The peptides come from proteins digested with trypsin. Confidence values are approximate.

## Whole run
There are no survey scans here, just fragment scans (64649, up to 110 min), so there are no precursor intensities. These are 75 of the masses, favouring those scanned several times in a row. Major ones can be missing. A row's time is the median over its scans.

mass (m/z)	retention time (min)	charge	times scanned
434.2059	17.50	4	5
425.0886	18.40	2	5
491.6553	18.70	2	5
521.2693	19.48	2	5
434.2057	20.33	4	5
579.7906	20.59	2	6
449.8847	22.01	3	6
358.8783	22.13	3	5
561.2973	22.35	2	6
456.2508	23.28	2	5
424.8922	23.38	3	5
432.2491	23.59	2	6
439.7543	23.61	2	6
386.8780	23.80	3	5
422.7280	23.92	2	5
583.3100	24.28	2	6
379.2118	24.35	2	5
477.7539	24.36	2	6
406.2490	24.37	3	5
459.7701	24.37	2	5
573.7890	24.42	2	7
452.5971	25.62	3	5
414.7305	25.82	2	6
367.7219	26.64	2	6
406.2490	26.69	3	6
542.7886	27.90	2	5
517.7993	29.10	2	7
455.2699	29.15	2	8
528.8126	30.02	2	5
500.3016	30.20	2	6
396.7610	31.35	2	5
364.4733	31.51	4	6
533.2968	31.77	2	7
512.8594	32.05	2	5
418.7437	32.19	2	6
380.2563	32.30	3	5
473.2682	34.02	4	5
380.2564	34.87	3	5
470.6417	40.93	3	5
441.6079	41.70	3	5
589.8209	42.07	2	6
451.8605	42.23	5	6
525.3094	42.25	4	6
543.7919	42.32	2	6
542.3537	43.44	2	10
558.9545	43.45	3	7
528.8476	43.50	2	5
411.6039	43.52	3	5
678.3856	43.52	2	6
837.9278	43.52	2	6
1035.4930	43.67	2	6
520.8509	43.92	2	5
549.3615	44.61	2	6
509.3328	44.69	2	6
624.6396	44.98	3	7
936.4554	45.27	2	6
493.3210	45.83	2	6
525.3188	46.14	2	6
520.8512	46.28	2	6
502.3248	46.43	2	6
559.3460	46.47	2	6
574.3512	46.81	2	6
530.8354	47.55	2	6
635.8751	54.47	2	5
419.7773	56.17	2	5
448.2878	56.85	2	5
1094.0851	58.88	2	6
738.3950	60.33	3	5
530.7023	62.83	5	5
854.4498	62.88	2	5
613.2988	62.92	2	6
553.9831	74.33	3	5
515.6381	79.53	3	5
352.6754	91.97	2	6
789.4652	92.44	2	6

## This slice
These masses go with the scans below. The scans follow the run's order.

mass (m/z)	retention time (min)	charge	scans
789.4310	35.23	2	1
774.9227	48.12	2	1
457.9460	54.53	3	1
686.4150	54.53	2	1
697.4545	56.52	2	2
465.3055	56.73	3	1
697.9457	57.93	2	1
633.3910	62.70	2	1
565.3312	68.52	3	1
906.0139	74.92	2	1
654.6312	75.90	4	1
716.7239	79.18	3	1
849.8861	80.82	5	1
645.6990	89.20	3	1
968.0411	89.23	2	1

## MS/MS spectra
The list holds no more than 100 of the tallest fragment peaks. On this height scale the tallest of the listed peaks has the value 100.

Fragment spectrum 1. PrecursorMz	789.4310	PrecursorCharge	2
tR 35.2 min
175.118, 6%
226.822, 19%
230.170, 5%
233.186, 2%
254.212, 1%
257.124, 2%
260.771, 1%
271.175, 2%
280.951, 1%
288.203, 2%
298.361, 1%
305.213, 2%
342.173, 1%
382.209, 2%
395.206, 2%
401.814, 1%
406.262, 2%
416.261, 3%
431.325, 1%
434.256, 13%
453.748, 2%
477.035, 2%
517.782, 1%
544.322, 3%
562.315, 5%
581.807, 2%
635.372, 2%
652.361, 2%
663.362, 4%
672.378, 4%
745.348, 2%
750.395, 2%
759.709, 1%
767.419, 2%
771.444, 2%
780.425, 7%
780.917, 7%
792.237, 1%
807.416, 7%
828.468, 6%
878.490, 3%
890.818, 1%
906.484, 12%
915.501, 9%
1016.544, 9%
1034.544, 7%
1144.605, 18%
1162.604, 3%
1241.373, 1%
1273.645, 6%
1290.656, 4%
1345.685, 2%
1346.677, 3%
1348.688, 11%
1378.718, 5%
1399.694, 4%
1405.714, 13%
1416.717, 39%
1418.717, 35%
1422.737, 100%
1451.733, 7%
Likeliest peptide: [TMTpro]-EQTSGVQQQIR [99%]
Fragment ions: y1 = 175.118 | y2-NH3 = 271.175 | y2 = 288.203 | whole tag = 305.213 | a1 = 406.262 | y3 = 416.261 | b1 = 434.256 | y4 = 544.322 | b2 = 562.315 | a3 = 635.372 | b3 = 663.362 | y5 = 672.378 | b4 = 750.395 | y6 = 771.444 | parent-H2O++ = 780.425 | parent-NH3++ = 780.917 | b5 = 807.416 | y7 = 828.468 | a6 = 878.490 | b6 = 906.484 | y8 = 915.501 | y9 = 1016.544 | b7 = 1034.544 | y10 = 1144.605 | b8 = 1162.604 | b9 = 1290.656

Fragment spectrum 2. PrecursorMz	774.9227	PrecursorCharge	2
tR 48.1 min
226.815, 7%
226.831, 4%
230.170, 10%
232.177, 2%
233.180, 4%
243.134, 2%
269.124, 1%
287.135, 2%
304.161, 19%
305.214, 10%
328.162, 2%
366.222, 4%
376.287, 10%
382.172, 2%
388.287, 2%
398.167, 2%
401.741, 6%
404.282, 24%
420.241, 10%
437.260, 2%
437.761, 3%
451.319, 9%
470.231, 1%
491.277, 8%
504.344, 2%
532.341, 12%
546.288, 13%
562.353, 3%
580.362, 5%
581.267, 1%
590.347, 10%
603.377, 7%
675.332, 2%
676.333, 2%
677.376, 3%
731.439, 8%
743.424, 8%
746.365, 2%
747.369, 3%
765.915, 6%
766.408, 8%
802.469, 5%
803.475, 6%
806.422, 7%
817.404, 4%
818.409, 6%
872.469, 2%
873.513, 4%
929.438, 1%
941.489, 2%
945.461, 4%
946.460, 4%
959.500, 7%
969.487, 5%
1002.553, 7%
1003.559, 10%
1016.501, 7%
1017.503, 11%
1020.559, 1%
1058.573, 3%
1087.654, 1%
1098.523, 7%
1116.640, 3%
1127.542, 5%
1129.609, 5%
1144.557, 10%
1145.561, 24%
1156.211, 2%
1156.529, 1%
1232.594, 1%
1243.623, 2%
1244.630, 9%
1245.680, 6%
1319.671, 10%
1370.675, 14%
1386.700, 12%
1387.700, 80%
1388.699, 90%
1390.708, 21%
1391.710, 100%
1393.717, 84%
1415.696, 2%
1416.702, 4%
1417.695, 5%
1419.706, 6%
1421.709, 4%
Likeliest peptide: [TMTpro]-DAVSEYEK[TMTpro] [90%]
Fragment ions: whole tag = 305.214 | b1 = 420.241 | y1 = 451.319 | b2 = 491.277 | a3 = 562.353 | y2 = 580.362 | b3 = 590.347 | b4 = 677.376 | y3 = 743.424 | parent-H2O++ = 765.915 | parent-NH3++ = 766.408 | b5 = 806.422 | y4 = 872.469 | y5-H2O = 941.489 | y5 = 959.500 | b6 = 969.487 | y6 = 1058.573 | b7 = 1098.523 | y7 = 1129.609
Likely co-fragmented peptide: [TMTpro]-VQAQAAELEER (2+, m/z 774.42): y2 = 304.161 | b2 = 532.341 | y4 = 546.288 | b3 = 603.377 | y5 = 675.332 | b4 = 731.439 | y6 = 746.365 | b5 = 802.469 | y7 = 817.404 | b6 = 873.513 | y8 = 945.461 | b7 = 1002.553 | y9 = 1016.501 | y10 = 1144.557

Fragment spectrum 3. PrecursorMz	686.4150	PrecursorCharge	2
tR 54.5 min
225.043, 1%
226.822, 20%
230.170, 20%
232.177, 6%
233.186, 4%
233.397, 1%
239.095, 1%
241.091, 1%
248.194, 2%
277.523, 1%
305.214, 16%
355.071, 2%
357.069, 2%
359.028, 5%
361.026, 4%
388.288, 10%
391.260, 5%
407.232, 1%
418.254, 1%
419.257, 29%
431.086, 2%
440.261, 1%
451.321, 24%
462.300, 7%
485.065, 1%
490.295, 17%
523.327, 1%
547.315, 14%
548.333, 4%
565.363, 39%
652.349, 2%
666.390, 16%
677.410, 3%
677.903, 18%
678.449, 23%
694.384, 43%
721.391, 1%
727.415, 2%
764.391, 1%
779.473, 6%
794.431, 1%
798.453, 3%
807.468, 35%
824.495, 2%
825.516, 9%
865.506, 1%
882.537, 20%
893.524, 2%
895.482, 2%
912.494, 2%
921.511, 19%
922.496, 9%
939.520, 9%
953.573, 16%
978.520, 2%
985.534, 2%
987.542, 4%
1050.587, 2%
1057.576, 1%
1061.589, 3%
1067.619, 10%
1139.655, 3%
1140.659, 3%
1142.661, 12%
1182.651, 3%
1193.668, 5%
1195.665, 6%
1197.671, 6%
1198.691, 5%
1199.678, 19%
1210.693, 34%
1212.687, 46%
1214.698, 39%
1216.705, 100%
Likeliest peptide: [TMTpro]-NAGFINK[TMTpro] [99%]
Fragment ions: whole tag = 305.214 | a1 = 391.260 | b1 = 419.257 | y1 = 451.321 | a2 = 462.300 | b2 = 490.295 | b3 = 547.315 | y2-NH3 = 548.333 | y2 = 565.363 | a4 = 666.390 | parent-H2O++ = 677.410 | parent-NH3++ = 677.903 | y3 = 678.449 | b4 = 694.384 | a5 = 779.473 | b5 = 807.468 | y4 = 825.516 | y5-NH3 = 865.506 | y5 = 882.537 | b6 = 921.511 | y6 = 953.573

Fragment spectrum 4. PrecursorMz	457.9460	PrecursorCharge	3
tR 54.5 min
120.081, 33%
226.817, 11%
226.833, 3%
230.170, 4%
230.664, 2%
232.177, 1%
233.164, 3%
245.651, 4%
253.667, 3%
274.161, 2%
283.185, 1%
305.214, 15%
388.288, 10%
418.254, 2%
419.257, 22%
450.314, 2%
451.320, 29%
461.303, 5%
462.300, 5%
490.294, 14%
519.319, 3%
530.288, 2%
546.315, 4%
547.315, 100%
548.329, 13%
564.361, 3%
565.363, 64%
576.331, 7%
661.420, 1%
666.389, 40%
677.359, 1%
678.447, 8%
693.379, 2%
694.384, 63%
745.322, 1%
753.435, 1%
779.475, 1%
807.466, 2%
Same neutral mass as scan 3, at another charge and at about the same time. Recurring here: scan 3's b1, b2, b3, b4, b5, y1, y2 and y3.
Likeliest peptide: [TMTpro]-NAGFINK[TMTpro] [99%]
Fragment ions: immonium F = 120.081 | y2++ = 283.185 | whole tag = 305.214 | b1 = 419.257 | y1 = 451.320 | a2 = 462.300 | b2 = 490.294 | a3 = 519.319 | b3-NH3 = 530.288 | b3 = 547.315 | y2 = 565.363 | y3-NH3 = 661.420 | a4 = 666.389 | b4-NH3 = 677.359 | y3 = 678.447 | b4 = 694.384 | a5 = 779.475 | b5 = 807.466

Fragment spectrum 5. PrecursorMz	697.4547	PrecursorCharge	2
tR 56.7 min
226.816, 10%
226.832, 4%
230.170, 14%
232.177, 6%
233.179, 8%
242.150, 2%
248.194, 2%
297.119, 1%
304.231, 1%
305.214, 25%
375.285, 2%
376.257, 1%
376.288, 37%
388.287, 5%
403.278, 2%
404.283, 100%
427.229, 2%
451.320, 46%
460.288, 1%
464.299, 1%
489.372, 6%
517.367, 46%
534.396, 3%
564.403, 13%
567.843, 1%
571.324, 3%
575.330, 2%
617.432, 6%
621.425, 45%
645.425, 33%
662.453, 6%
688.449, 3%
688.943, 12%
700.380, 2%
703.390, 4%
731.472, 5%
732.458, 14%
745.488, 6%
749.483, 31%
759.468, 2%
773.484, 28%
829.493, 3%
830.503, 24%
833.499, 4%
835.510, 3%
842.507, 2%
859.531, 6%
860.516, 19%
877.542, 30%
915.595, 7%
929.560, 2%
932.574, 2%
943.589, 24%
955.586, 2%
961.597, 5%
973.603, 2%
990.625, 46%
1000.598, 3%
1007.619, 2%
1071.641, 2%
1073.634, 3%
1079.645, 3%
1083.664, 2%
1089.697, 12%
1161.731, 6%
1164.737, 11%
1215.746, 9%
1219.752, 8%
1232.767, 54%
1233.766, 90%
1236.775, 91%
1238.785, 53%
Likeliest peptide: [TMTpro]-VIQQGLK[TMTpro] [99%]
Fragment ions: int(IQ) = 242.150 | whole tag = 305.214 | a1 = 376.288 | b1 = 404.283 | int(IQQG) = 427.229 | y1 = 451.320 | a2 = 489.372 | b2 = 517.367 | y2 = 564.403 | a3 = 617.432 | y3 = 621.425 | b3 = 645.425 | parent-H2O++ = 688.449 | parent-NH3++ = 688.943 | y4-H2O = 731.472 | y4-NH3 = 732.458 | a4 = 745.488 | y4 = 749.483 | b4 = 773.484 | b5 = 830.503 | y5-NH3 = 860.516 | y5 = 877.542 | a6 = 915.595 | b6 = 943.589 | y6-NH3 = 973.603 | y6 = 990.625

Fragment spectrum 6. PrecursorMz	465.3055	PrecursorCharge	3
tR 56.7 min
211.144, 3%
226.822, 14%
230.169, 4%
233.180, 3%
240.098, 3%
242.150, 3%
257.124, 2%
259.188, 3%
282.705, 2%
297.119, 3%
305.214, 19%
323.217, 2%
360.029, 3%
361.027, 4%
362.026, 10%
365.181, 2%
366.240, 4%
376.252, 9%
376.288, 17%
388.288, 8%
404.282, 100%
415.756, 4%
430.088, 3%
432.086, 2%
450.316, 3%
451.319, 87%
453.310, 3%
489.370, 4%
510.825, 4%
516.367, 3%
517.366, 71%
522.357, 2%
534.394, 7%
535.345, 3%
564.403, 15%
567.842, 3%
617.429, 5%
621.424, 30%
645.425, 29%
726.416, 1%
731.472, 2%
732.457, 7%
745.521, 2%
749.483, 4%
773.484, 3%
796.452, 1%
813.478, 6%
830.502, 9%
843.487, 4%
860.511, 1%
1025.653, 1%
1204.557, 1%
Same neutral mass as scan 5, in a different charge state and at about the same time. Recurring here: that scan's b2, b3, b4, b5, y1, y2, y3 and y4.
Likeliest peptide: [TMTpro]-VIQQGLK[TMTpro] [99%]
Fragment ions: int(IQ) = 242.150 | int(QQ) = 257.124 | y2++ = 282.705 | whole tag = 305.214 | a1 = 376.288 | b1 = 404.282 | y1 = 451.319 | a2 = 489.370 | b2 = 517.366 | y2 = 564.403 | a3 = 617.429 | y3 = 621.424 | b3 = 645.425 | y4-H2O = 731.472 | y4-NH3 = 732.457 | y4 = 749.483 | b4 = 773.484 | b5-NH3 = 813.478 | b5 = 830.502 | y5-NH3 = 860.511

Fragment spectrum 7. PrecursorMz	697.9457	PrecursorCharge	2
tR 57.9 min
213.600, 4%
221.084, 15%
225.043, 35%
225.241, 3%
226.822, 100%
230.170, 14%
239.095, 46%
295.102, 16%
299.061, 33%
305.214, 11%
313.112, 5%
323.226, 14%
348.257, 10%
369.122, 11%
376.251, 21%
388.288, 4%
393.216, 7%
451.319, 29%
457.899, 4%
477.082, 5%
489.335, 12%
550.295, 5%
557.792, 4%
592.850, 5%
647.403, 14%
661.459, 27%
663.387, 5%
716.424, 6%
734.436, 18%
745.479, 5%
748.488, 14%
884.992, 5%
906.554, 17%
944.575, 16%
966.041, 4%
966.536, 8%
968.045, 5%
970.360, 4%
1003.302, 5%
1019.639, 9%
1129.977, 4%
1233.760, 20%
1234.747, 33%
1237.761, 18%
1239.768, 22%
Likeliest peptide: [TMTpro]-ALGTSPIK[TMTpro] [98%]
Fragment ions: whole tag = 305.214 | a1 = 348.257 | b1 = 376.251 | y1 = 451.319 | b2 = 489.335 | b4 = 647.403 | y3 = 661.459 | b5-H2O = 716.424 | b5 = 734.436 | y4 = 748.488 | y6 = 906.554 | b7 = 944.575 | y7 = 1019.639

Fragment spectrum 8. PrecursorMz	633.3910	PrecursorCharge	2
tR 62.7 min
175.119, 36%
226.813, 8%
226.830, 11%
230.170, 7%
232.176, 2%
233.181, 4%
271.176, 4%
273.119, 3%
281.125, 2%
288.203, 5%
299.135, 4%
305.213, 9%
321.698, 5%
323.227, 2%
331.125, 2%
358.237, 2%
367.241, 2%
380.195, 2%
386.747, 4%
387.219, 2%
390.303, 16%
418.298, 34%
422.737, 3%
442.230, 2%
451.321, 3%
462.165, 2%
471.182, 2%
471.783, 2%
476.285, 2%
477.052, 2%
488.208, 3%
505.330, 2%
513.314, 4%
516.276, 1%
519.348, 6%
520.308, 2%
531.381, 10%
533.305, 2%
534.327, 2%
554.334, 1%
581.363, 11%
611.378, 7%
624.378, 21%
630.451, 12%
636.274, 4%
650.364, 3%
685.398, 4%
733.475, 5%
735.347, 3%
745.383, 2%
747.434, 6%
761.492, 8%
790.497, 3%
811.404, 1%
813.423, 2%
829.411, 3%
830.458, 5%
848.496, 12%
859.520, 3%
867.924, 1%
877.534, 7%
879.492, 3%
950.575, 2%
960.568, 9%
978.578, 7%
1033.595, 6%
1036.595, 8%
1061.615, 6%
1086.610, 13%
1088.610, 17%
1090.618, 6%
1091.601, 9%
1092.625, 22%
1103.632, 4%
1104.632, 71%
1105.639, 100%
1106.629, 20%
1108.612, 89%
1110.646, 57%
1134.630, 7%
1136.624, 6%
Likeliest peptide: [TMTpro]-LTLTGSTLR [90%] / [TMTpro]-LTITGSTLR [5%]
These differ only by I and L, which have the same mass.
Fragment ions, taking the likeliest candidate: y1 = 175.119 | y2-NH3 = 271.176 | y2 = 288.203 | whole tag = 305.213 | a1 = 390.303 | b1 = 418.298 | y4 = 476.285 | y5-NH3 = 516.276 | b2 = 519.348 | y5 = 533.305 | parent-H2O++ = 624.378 | b4 = 733.475 | y7 = 747.434 | b5 = 790.497 | b6-H2O = 859.520 | b6 = 877.534 | b7-H2O = 960.568 | b7 = 978.578
Likely co-fragmented peptide: [TMTpro]-ILVMSQDR (2+, m/z 633.36): b2 = 531.381 | b3 = 630.451 | y5 = 636.274 | y6 = 735.347 | b4 = 761.492 | b7 = 1091.601

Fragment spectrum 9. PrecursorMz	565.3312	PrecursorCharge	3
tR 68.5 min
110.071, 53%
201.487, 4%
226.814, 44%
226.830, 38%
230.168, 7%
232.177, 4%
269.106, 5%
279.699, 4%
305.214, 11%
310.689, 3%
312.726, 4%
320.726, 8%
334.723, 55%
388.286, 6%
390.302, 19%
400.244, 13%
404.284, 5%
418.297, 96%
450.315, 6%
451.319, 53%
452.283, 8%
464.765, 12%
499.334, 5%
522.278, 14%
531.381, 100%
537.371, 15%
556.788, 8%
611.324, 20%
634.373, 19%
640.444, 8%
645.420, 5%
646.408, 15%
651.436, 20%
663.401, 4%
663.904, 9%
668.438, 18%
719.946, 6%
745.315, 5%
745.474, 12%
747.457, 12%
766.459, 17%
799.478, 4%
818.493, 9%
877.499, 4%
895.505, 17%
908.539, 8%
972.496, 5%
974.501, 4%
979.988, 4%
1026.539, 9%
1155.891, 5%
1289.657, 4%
Likeliest peptide: [TMTpro]-LLHMEDSLK[TMTpro] [99%]
Fragment ions: immonium H = 110.071 | int(HM) = 269.106 | whole tag = 305.214 | b3++ = 334.723 | a1 = 390.302 | b4++ = 400.244 | b1 = 418.297 | y1 = 451.319 | b5++ = 464.765 | b6++ = 522.278 | b2 = 531.381 | b7-H2O++ = 556.788 | a3 = 640.444 | y3 = 651.436 | b3 = 668.438 | y4 = 766.459 | b4 = 799.478 | y5-H2O = 877.499 | y5 = 895.505 | y6 = 1026.539

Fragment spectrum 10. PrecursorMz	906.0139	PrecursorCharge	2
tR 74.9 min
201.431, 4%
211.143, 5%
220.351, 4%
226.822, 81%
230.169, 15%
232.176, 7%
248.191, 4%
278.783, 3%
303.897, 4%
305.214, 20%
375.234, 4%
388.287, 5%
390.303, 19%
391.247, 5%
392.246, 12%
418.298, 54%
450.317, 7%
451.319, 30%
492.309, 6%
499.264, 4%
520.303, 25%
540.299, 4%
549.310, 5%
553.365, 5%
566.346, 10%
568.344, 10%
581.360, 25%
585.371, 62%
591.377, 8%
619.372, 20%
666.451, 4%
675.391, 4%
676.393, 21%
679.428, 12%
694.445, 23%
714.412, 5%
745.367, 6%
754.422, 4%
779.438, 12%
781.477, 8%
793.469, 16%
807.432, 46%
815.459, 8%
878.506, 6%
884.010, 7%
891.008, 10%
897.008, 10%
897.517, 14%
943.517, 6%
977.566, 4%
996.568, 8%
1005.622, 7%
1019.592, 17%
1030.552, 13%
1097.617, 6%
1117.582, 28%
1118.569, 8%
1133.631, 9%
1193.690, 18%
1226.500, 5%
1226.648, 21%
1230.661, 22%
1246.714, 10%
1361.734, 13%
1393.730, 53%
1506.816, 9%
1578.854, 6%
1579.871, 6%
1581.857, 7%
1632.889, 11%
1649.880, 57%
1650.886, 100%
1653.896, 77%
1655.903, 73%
Likeliest peptide: [TMTpro]-LYLSSQTEPLLSR [99%]
Fragment ions: whole tag = 305.214 | y3 = 375.234 | a1 = 390.303 | b1 = 418.298 | a2 = 553.365 | y5-NH3 = 568.344 | b2 = 581.360 | y5 = 585.371 | a3 = 666.451 | b3 = 694.445 | y6 = 714.412 | b4 = 781.477 | y7 = 815.459 | parent-H2O++ = 897.008 | parent-H2O++ isotope = 897.517 | y8 = 943.517 | b6 = 996.568 | y9 = 1030.552 | b7 = 1097.617 | y10 = 1117.582 | b8 = 1226.648 | y11 = 1230.661 | y12 = 1393.730
Likely co-fragmented peptide: [TMTpro]-SQVGMVLNLDK[TMTpro] (2+, m/z 906.53): y1 = 451.319 | b2 = 520.303 | y2 = 566.346 | b3 = 619.372 | b4 = 676.393 | y3 = 679.428 | y4 = 793.469 | b5 = 807.432 | y6 = 1005.622 | b7 = 1019.592 | b8 = 1133.631 | y8 = 1193.690 | b9 = 1246.714 | b10 = 1361.734

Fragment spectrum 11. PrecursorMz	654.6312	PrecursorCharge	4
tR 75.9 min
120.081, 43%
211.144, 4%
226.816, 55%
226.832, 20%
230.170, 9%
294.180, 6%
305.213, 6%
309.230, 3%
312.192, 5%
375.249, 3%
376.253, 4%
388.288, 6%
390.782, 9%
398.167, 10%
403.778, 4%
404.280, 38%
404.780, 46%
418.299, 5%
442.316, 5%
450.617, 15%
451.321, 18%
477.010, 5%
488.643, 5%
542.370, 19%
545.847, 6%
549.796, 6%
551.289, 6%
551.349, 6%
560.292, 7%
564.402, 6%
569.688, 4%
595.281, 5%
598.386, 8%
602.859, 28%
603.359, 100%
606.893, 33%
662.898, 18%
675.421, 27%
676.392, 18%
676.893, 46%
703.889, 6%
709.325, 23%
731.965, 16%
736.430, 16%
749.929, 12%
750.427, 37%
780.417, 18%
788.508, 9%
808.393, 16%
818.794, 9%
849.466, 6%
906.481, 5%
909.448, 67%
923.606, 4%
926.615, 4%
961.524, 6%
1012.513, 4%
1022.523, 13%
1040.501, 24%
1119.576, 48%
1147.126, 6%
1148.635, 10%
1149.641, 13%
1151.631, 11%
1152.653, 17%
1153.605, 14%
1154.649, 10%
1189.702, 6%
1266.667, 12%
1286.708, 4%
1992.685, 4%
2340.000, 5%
Likeliest peptide: [TMTpro]-VFNDEMLLHESLK[TMTpro]K[TMTpro] [99%]
Fragment ions: immonium F = 120.081 | whole tag = 305.213 | b1 = 404.280 | y2++ = 442.316 | y6+++ = 450.617 | y1 = 451.321 | y4++ = 542.370 | b2 = 551.349 | y9+++ = 569.688 | y5-NH3++ = 598.386 | y5++ = 606.893 | y6++ = 675.421 | y7++ = 731.965 | b4 = 780.417 | y8++ = 788.508 | b5 = 909.448 | a6 = 1012.513 | b6 = 1040.501 | b8 = 1266.667
Likely co-fragmented peptide: [TMTpro]-AK[TMTpro]PGQDFFPLTVNYQER (4+, m/z 655.36): y4 = 595.281 | y5 = 709.325 | y6 = 808.393 | y8 = 1022.523 | y9 = 1119.576

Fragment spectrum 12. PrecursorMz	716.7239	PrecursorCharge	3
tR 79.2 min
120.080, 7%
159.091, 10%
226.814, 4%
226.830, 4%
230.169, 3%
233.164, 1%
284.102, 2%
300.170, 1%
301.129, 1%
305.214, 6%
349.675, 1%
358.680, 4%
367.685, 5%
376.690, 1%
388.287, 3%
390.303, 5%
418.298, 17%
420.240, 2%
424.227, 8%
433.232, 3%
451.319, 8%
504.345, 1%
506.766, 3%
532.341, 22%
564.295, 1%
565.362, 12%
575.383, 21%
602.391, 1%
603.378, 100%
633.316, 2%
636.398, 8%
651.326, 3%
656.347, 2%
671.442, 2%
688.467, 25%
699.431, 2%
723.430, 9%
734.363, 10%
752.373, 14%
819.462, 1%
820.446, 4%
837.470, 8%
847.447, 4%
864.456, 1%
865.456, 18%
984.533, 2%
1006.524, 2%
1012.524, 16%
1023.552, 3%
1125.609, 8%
Likeliest peptide: [TMTpro]-DGSSTIFLWNSANK[TMTpro] [99%]
Fragment ions: immonium F = 120.080 | immonium W = 159.091 | whole tag = 305.214 | b1 = 420.240 | y1 = 451.319 | b3 = 564.295 | y2 = 565.362 | b4-H2O = 633.316 | y3 = 636.398 | b4 = 651.326 | y4 = 723.430 | b5-H2O = 734.363 | b5 = 752.373 | y5-H2O = 819.462 | y5-NH3 = 820.446 | y5 = 837.470 | b6-H2O = 847.447 | b6 = 865.456 | a7 = 984.533 | y6-NH3 = 1006.524 | b7 = 1012.524 | y6 = 1023.552 | b8 = 1125.609

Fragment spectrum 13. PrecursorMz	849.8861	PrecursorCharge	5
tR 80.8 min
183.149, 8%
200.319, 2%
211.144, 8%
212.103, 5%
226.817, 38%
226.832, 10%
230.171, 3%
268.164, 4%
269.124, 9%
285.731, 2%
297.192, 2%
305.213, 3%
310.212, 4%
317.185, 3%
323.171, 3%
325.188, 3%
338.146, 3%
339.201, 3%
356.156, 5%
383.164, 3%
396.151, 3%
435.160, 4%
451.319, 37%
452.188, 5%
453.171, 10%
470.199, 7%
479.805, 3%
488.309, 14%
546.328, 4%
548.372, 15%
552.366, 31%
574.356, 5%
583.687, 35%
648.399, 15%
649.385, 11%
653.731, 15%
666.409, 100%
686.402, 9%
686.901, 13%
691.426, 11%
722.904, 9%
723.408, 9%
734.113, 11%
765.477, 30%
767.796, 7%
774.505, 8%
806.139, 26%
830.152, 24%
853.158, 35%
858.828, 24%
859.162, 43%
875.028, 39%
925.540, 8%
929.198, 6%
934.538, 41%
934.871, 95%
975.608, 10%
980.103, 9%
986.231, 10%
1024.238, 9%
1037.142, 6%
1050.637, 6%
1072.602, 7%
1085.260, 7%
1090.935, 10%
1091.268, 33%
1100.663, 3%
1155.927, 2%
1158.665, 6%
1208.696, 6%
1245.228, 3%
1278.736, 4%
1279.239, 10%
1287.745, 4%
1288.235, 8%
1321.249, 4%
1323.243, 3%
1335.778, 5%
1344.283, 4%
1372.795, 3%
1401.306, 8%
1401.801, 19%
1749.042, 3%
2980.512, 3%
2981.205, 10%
Likeliest peptide: [TMTpro]-GRDITEINK[TMTpro]IPLLQTDASINPGNSGGPLVNTK[TMTpro] [70%] / [TMTpro]-GRDITEINK[TMTpro]IPLIQTDASINPGNSGGPLVNTK[TMTpro] [20%]
These differ only by I and L, which have the same mass.
Fragment ions, taking the likeliest candidate: int(IP-CO) = 183.149 | int(IP) = 211.144 | int(NP) = 212.103 | int(GPL) = 268.164 | int(NPG) = 269.124 | whole tag = 305.213 | int(PLV) = 310.212 | b3++ = 317.185 | int(INP) = 325.188 | int(PGNS) = 356.156 | int(NPGN) = 383.164 | y1 = 451.319 | int(PGNSGG) = 470.199 | y6++ = 488.309 | y2 = 552.366 | b10+++ = 583.687 | y3-H2O = 648.399 | y3-NH3 = 649.385 | b12+++ = 653.731 | y3 = 666.409 | b13+++ = 691.426 | y12++ = 722.904 | y12++ isotope = 723.408 | b14+++ = 734.113 | y4 = 765.477 | b15+++ = 767.796 | b16+++ = 806.139 | b18+++ = 858.828 | b18+++ isotope = 859.162 | b10++ = 875.028 | b20+++ = 934.538 | b20+++ isotope = 934.871 | y6 = 975.608 | b12++ = 980.103 | b7-NH3 = 1072.602 | b26+++ = 1090.935 | b26+++ isotope = 1091.268 | b14++ = 1100.663 | b16++ = 1208.696 | b18-H2O++ = 1278.736 | b18-H2O++ isotope = 1279.239 | b18++ = 1287.745 | b18++ isotope = 1288.235 | b19-NH3++ = 1335.778 | b19++ = 1344.283 | b20++ = 1401.306 | b20++ isotope = 1401.801 | b10 = 1749.042

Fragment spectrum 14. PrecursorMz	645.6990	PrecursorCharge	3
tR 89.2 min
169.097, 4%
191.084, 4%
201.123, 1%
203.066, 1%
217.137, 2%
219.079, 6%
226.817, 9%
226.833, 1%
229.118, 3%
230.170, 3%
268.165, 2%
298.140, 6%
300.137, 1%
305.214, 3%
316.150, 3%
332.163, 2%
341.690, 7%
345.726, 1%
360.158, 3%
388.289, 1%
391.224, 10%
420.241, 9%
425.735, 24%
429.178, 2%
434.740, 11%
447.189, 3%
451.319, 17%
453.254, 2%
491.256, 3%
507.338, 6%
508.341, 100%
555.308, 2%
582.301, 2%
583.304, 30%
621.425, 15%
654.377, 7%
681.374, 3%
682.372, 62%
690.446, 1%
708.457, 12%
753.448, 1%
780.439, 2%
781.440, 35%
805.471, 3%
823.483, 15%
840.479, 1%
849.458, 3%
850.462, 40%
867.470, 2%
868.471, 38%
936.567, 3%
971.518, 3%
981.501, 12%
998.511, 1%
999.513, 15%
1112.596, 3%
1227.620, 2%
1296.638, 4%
Likeliest peptide: [TMTpro]-DYVVSMLDSLGK[TMTpro] [99%]
Fragment ions: int(SM-CO) = 191.084 | int(SL) = 201.123 | int(DS) = 203.066 | int(SM) = 219.079 | int(LD) = 229.118 | int(LDS-H2O) = 298.140 | whole tag = 305.214 | int(LDS) = 316.150 | int(SML) = 332.163 | y4-H2O++ = 345.726 | int(MLD) = 360.158 | b1 = 420.241 | int(SMLD) = 447.189 | y1 = 451.319 | y2 = 508.341 | a2 = 555.308 | b2 = 583.304 | y3 = 621.425 | a3 = 654.377 | b3 = 682.372 | y4-H2O = 690.446 | y4 = 708.457 | a4 = 753.448 | b4 = 781.440 | y5-H2O = 805.471 | y5 = 823.483 | a5 = 840.479 | b5-H2O = 850.462 | b5 = 868.471 | y6 = 936.567 | a6 = 971.518 | b6-H2O = 981.501 | b6 = 999.513 | b7 = 1112.596 | b8 = 1227.620 | b9-H2O = 1296.638

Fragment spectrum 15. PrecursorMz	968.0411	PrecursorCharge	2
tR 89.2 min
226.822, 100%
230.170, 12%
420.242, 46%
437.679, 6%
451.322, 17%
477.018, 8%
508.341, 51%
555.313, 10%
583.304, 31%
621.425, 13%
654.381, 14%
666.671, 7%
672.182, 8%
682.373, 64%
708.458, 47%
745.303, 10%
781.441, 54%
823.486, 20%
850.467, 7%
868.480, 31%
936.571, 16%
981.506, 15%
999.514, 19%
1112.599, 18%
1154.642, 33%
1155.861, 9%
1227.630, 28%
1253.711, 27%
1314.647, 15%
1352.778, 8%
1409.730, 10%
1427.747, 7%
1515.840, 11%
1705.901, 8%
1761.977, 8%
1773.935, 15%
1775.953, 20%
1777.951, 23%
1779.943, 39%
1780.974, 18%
The same neutral mass as scan 14, at another charge and at about the same time. Shared peaks include scan 14's b7, b8, y1, y2, y3, y4, y5 and y6.
Likeliest peptide: [TMTpro]-DYVVSMLDSLGK[TMTpro] [99%]
Fragment ions: b1 = 420.242 | y1 = 451.322 | y2 = 508.341 | a2 = 555.313 | b2 = 583.304 | y3 = 621.425 | a3 = 654.381 | b3 = 682.373 | y4 = 708.458 | b4 = 781.441 | y5 = 823.486 | b5-H2O = 850.467 | b5 = 868.480 | y6 = 936.571 | b6-H2O = 981.506 | b6 = 999.514 | b7 = 1112.599 | y8 = 1154.642 | b8 = 1227.630 | y9 = 1253.711 | b9 = 1314.647 | y10 = 1352.778 | b10-H2O = 1409.730 | b10 = 1427.747 | y11 = 1515.840

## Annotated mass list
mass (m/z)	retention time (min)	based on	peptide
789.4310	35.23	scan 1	[TMTpro]-EQTSGVQQQIR
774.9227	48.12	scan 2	[TMTpro]-DAVSEYEK[TMTpro]
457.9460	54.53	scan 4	[TMTpro]-NAGFINK[TMTpro]
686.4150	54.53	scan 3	[TMTpro]-NAGFINK[TMTpro]
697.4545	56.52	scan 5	[TMTpro]-VIQQGLK[TMTpro]
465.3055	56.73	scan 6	[TMTpro]-VIQQGLK[TMTpro]
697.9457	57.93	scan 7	[TMTpro]-ALGTSPIK[TMTpro]
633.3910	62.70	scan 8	[TMTpro]-LTLTGSTLR
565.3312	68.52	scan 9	[TMTpro]-LLHMEDSLK[TMTpro]
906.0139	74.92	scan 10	[TMTpro]-LYLSSQTEPLLSR
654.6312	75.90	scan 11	[TMTpro]-VFNDEMLLHESLK[TMTpro]K[TMTpro]
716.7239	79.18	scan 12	[TMTpro]-DGSSTIFLWNSANK[TMTpro]
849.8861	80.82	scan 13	[TMTpro]-GRDITEINK[TMTpro]IPLLQTDASINPGNSGGPLVNTK[TMTpro] (I or L uncertain)
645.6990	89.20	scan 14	[TMTpro]-DYVVSMLDSLGK[TMTpro]
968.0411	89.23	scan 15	[TMTpro]-DYVVSMLDSLGK[TMTpro]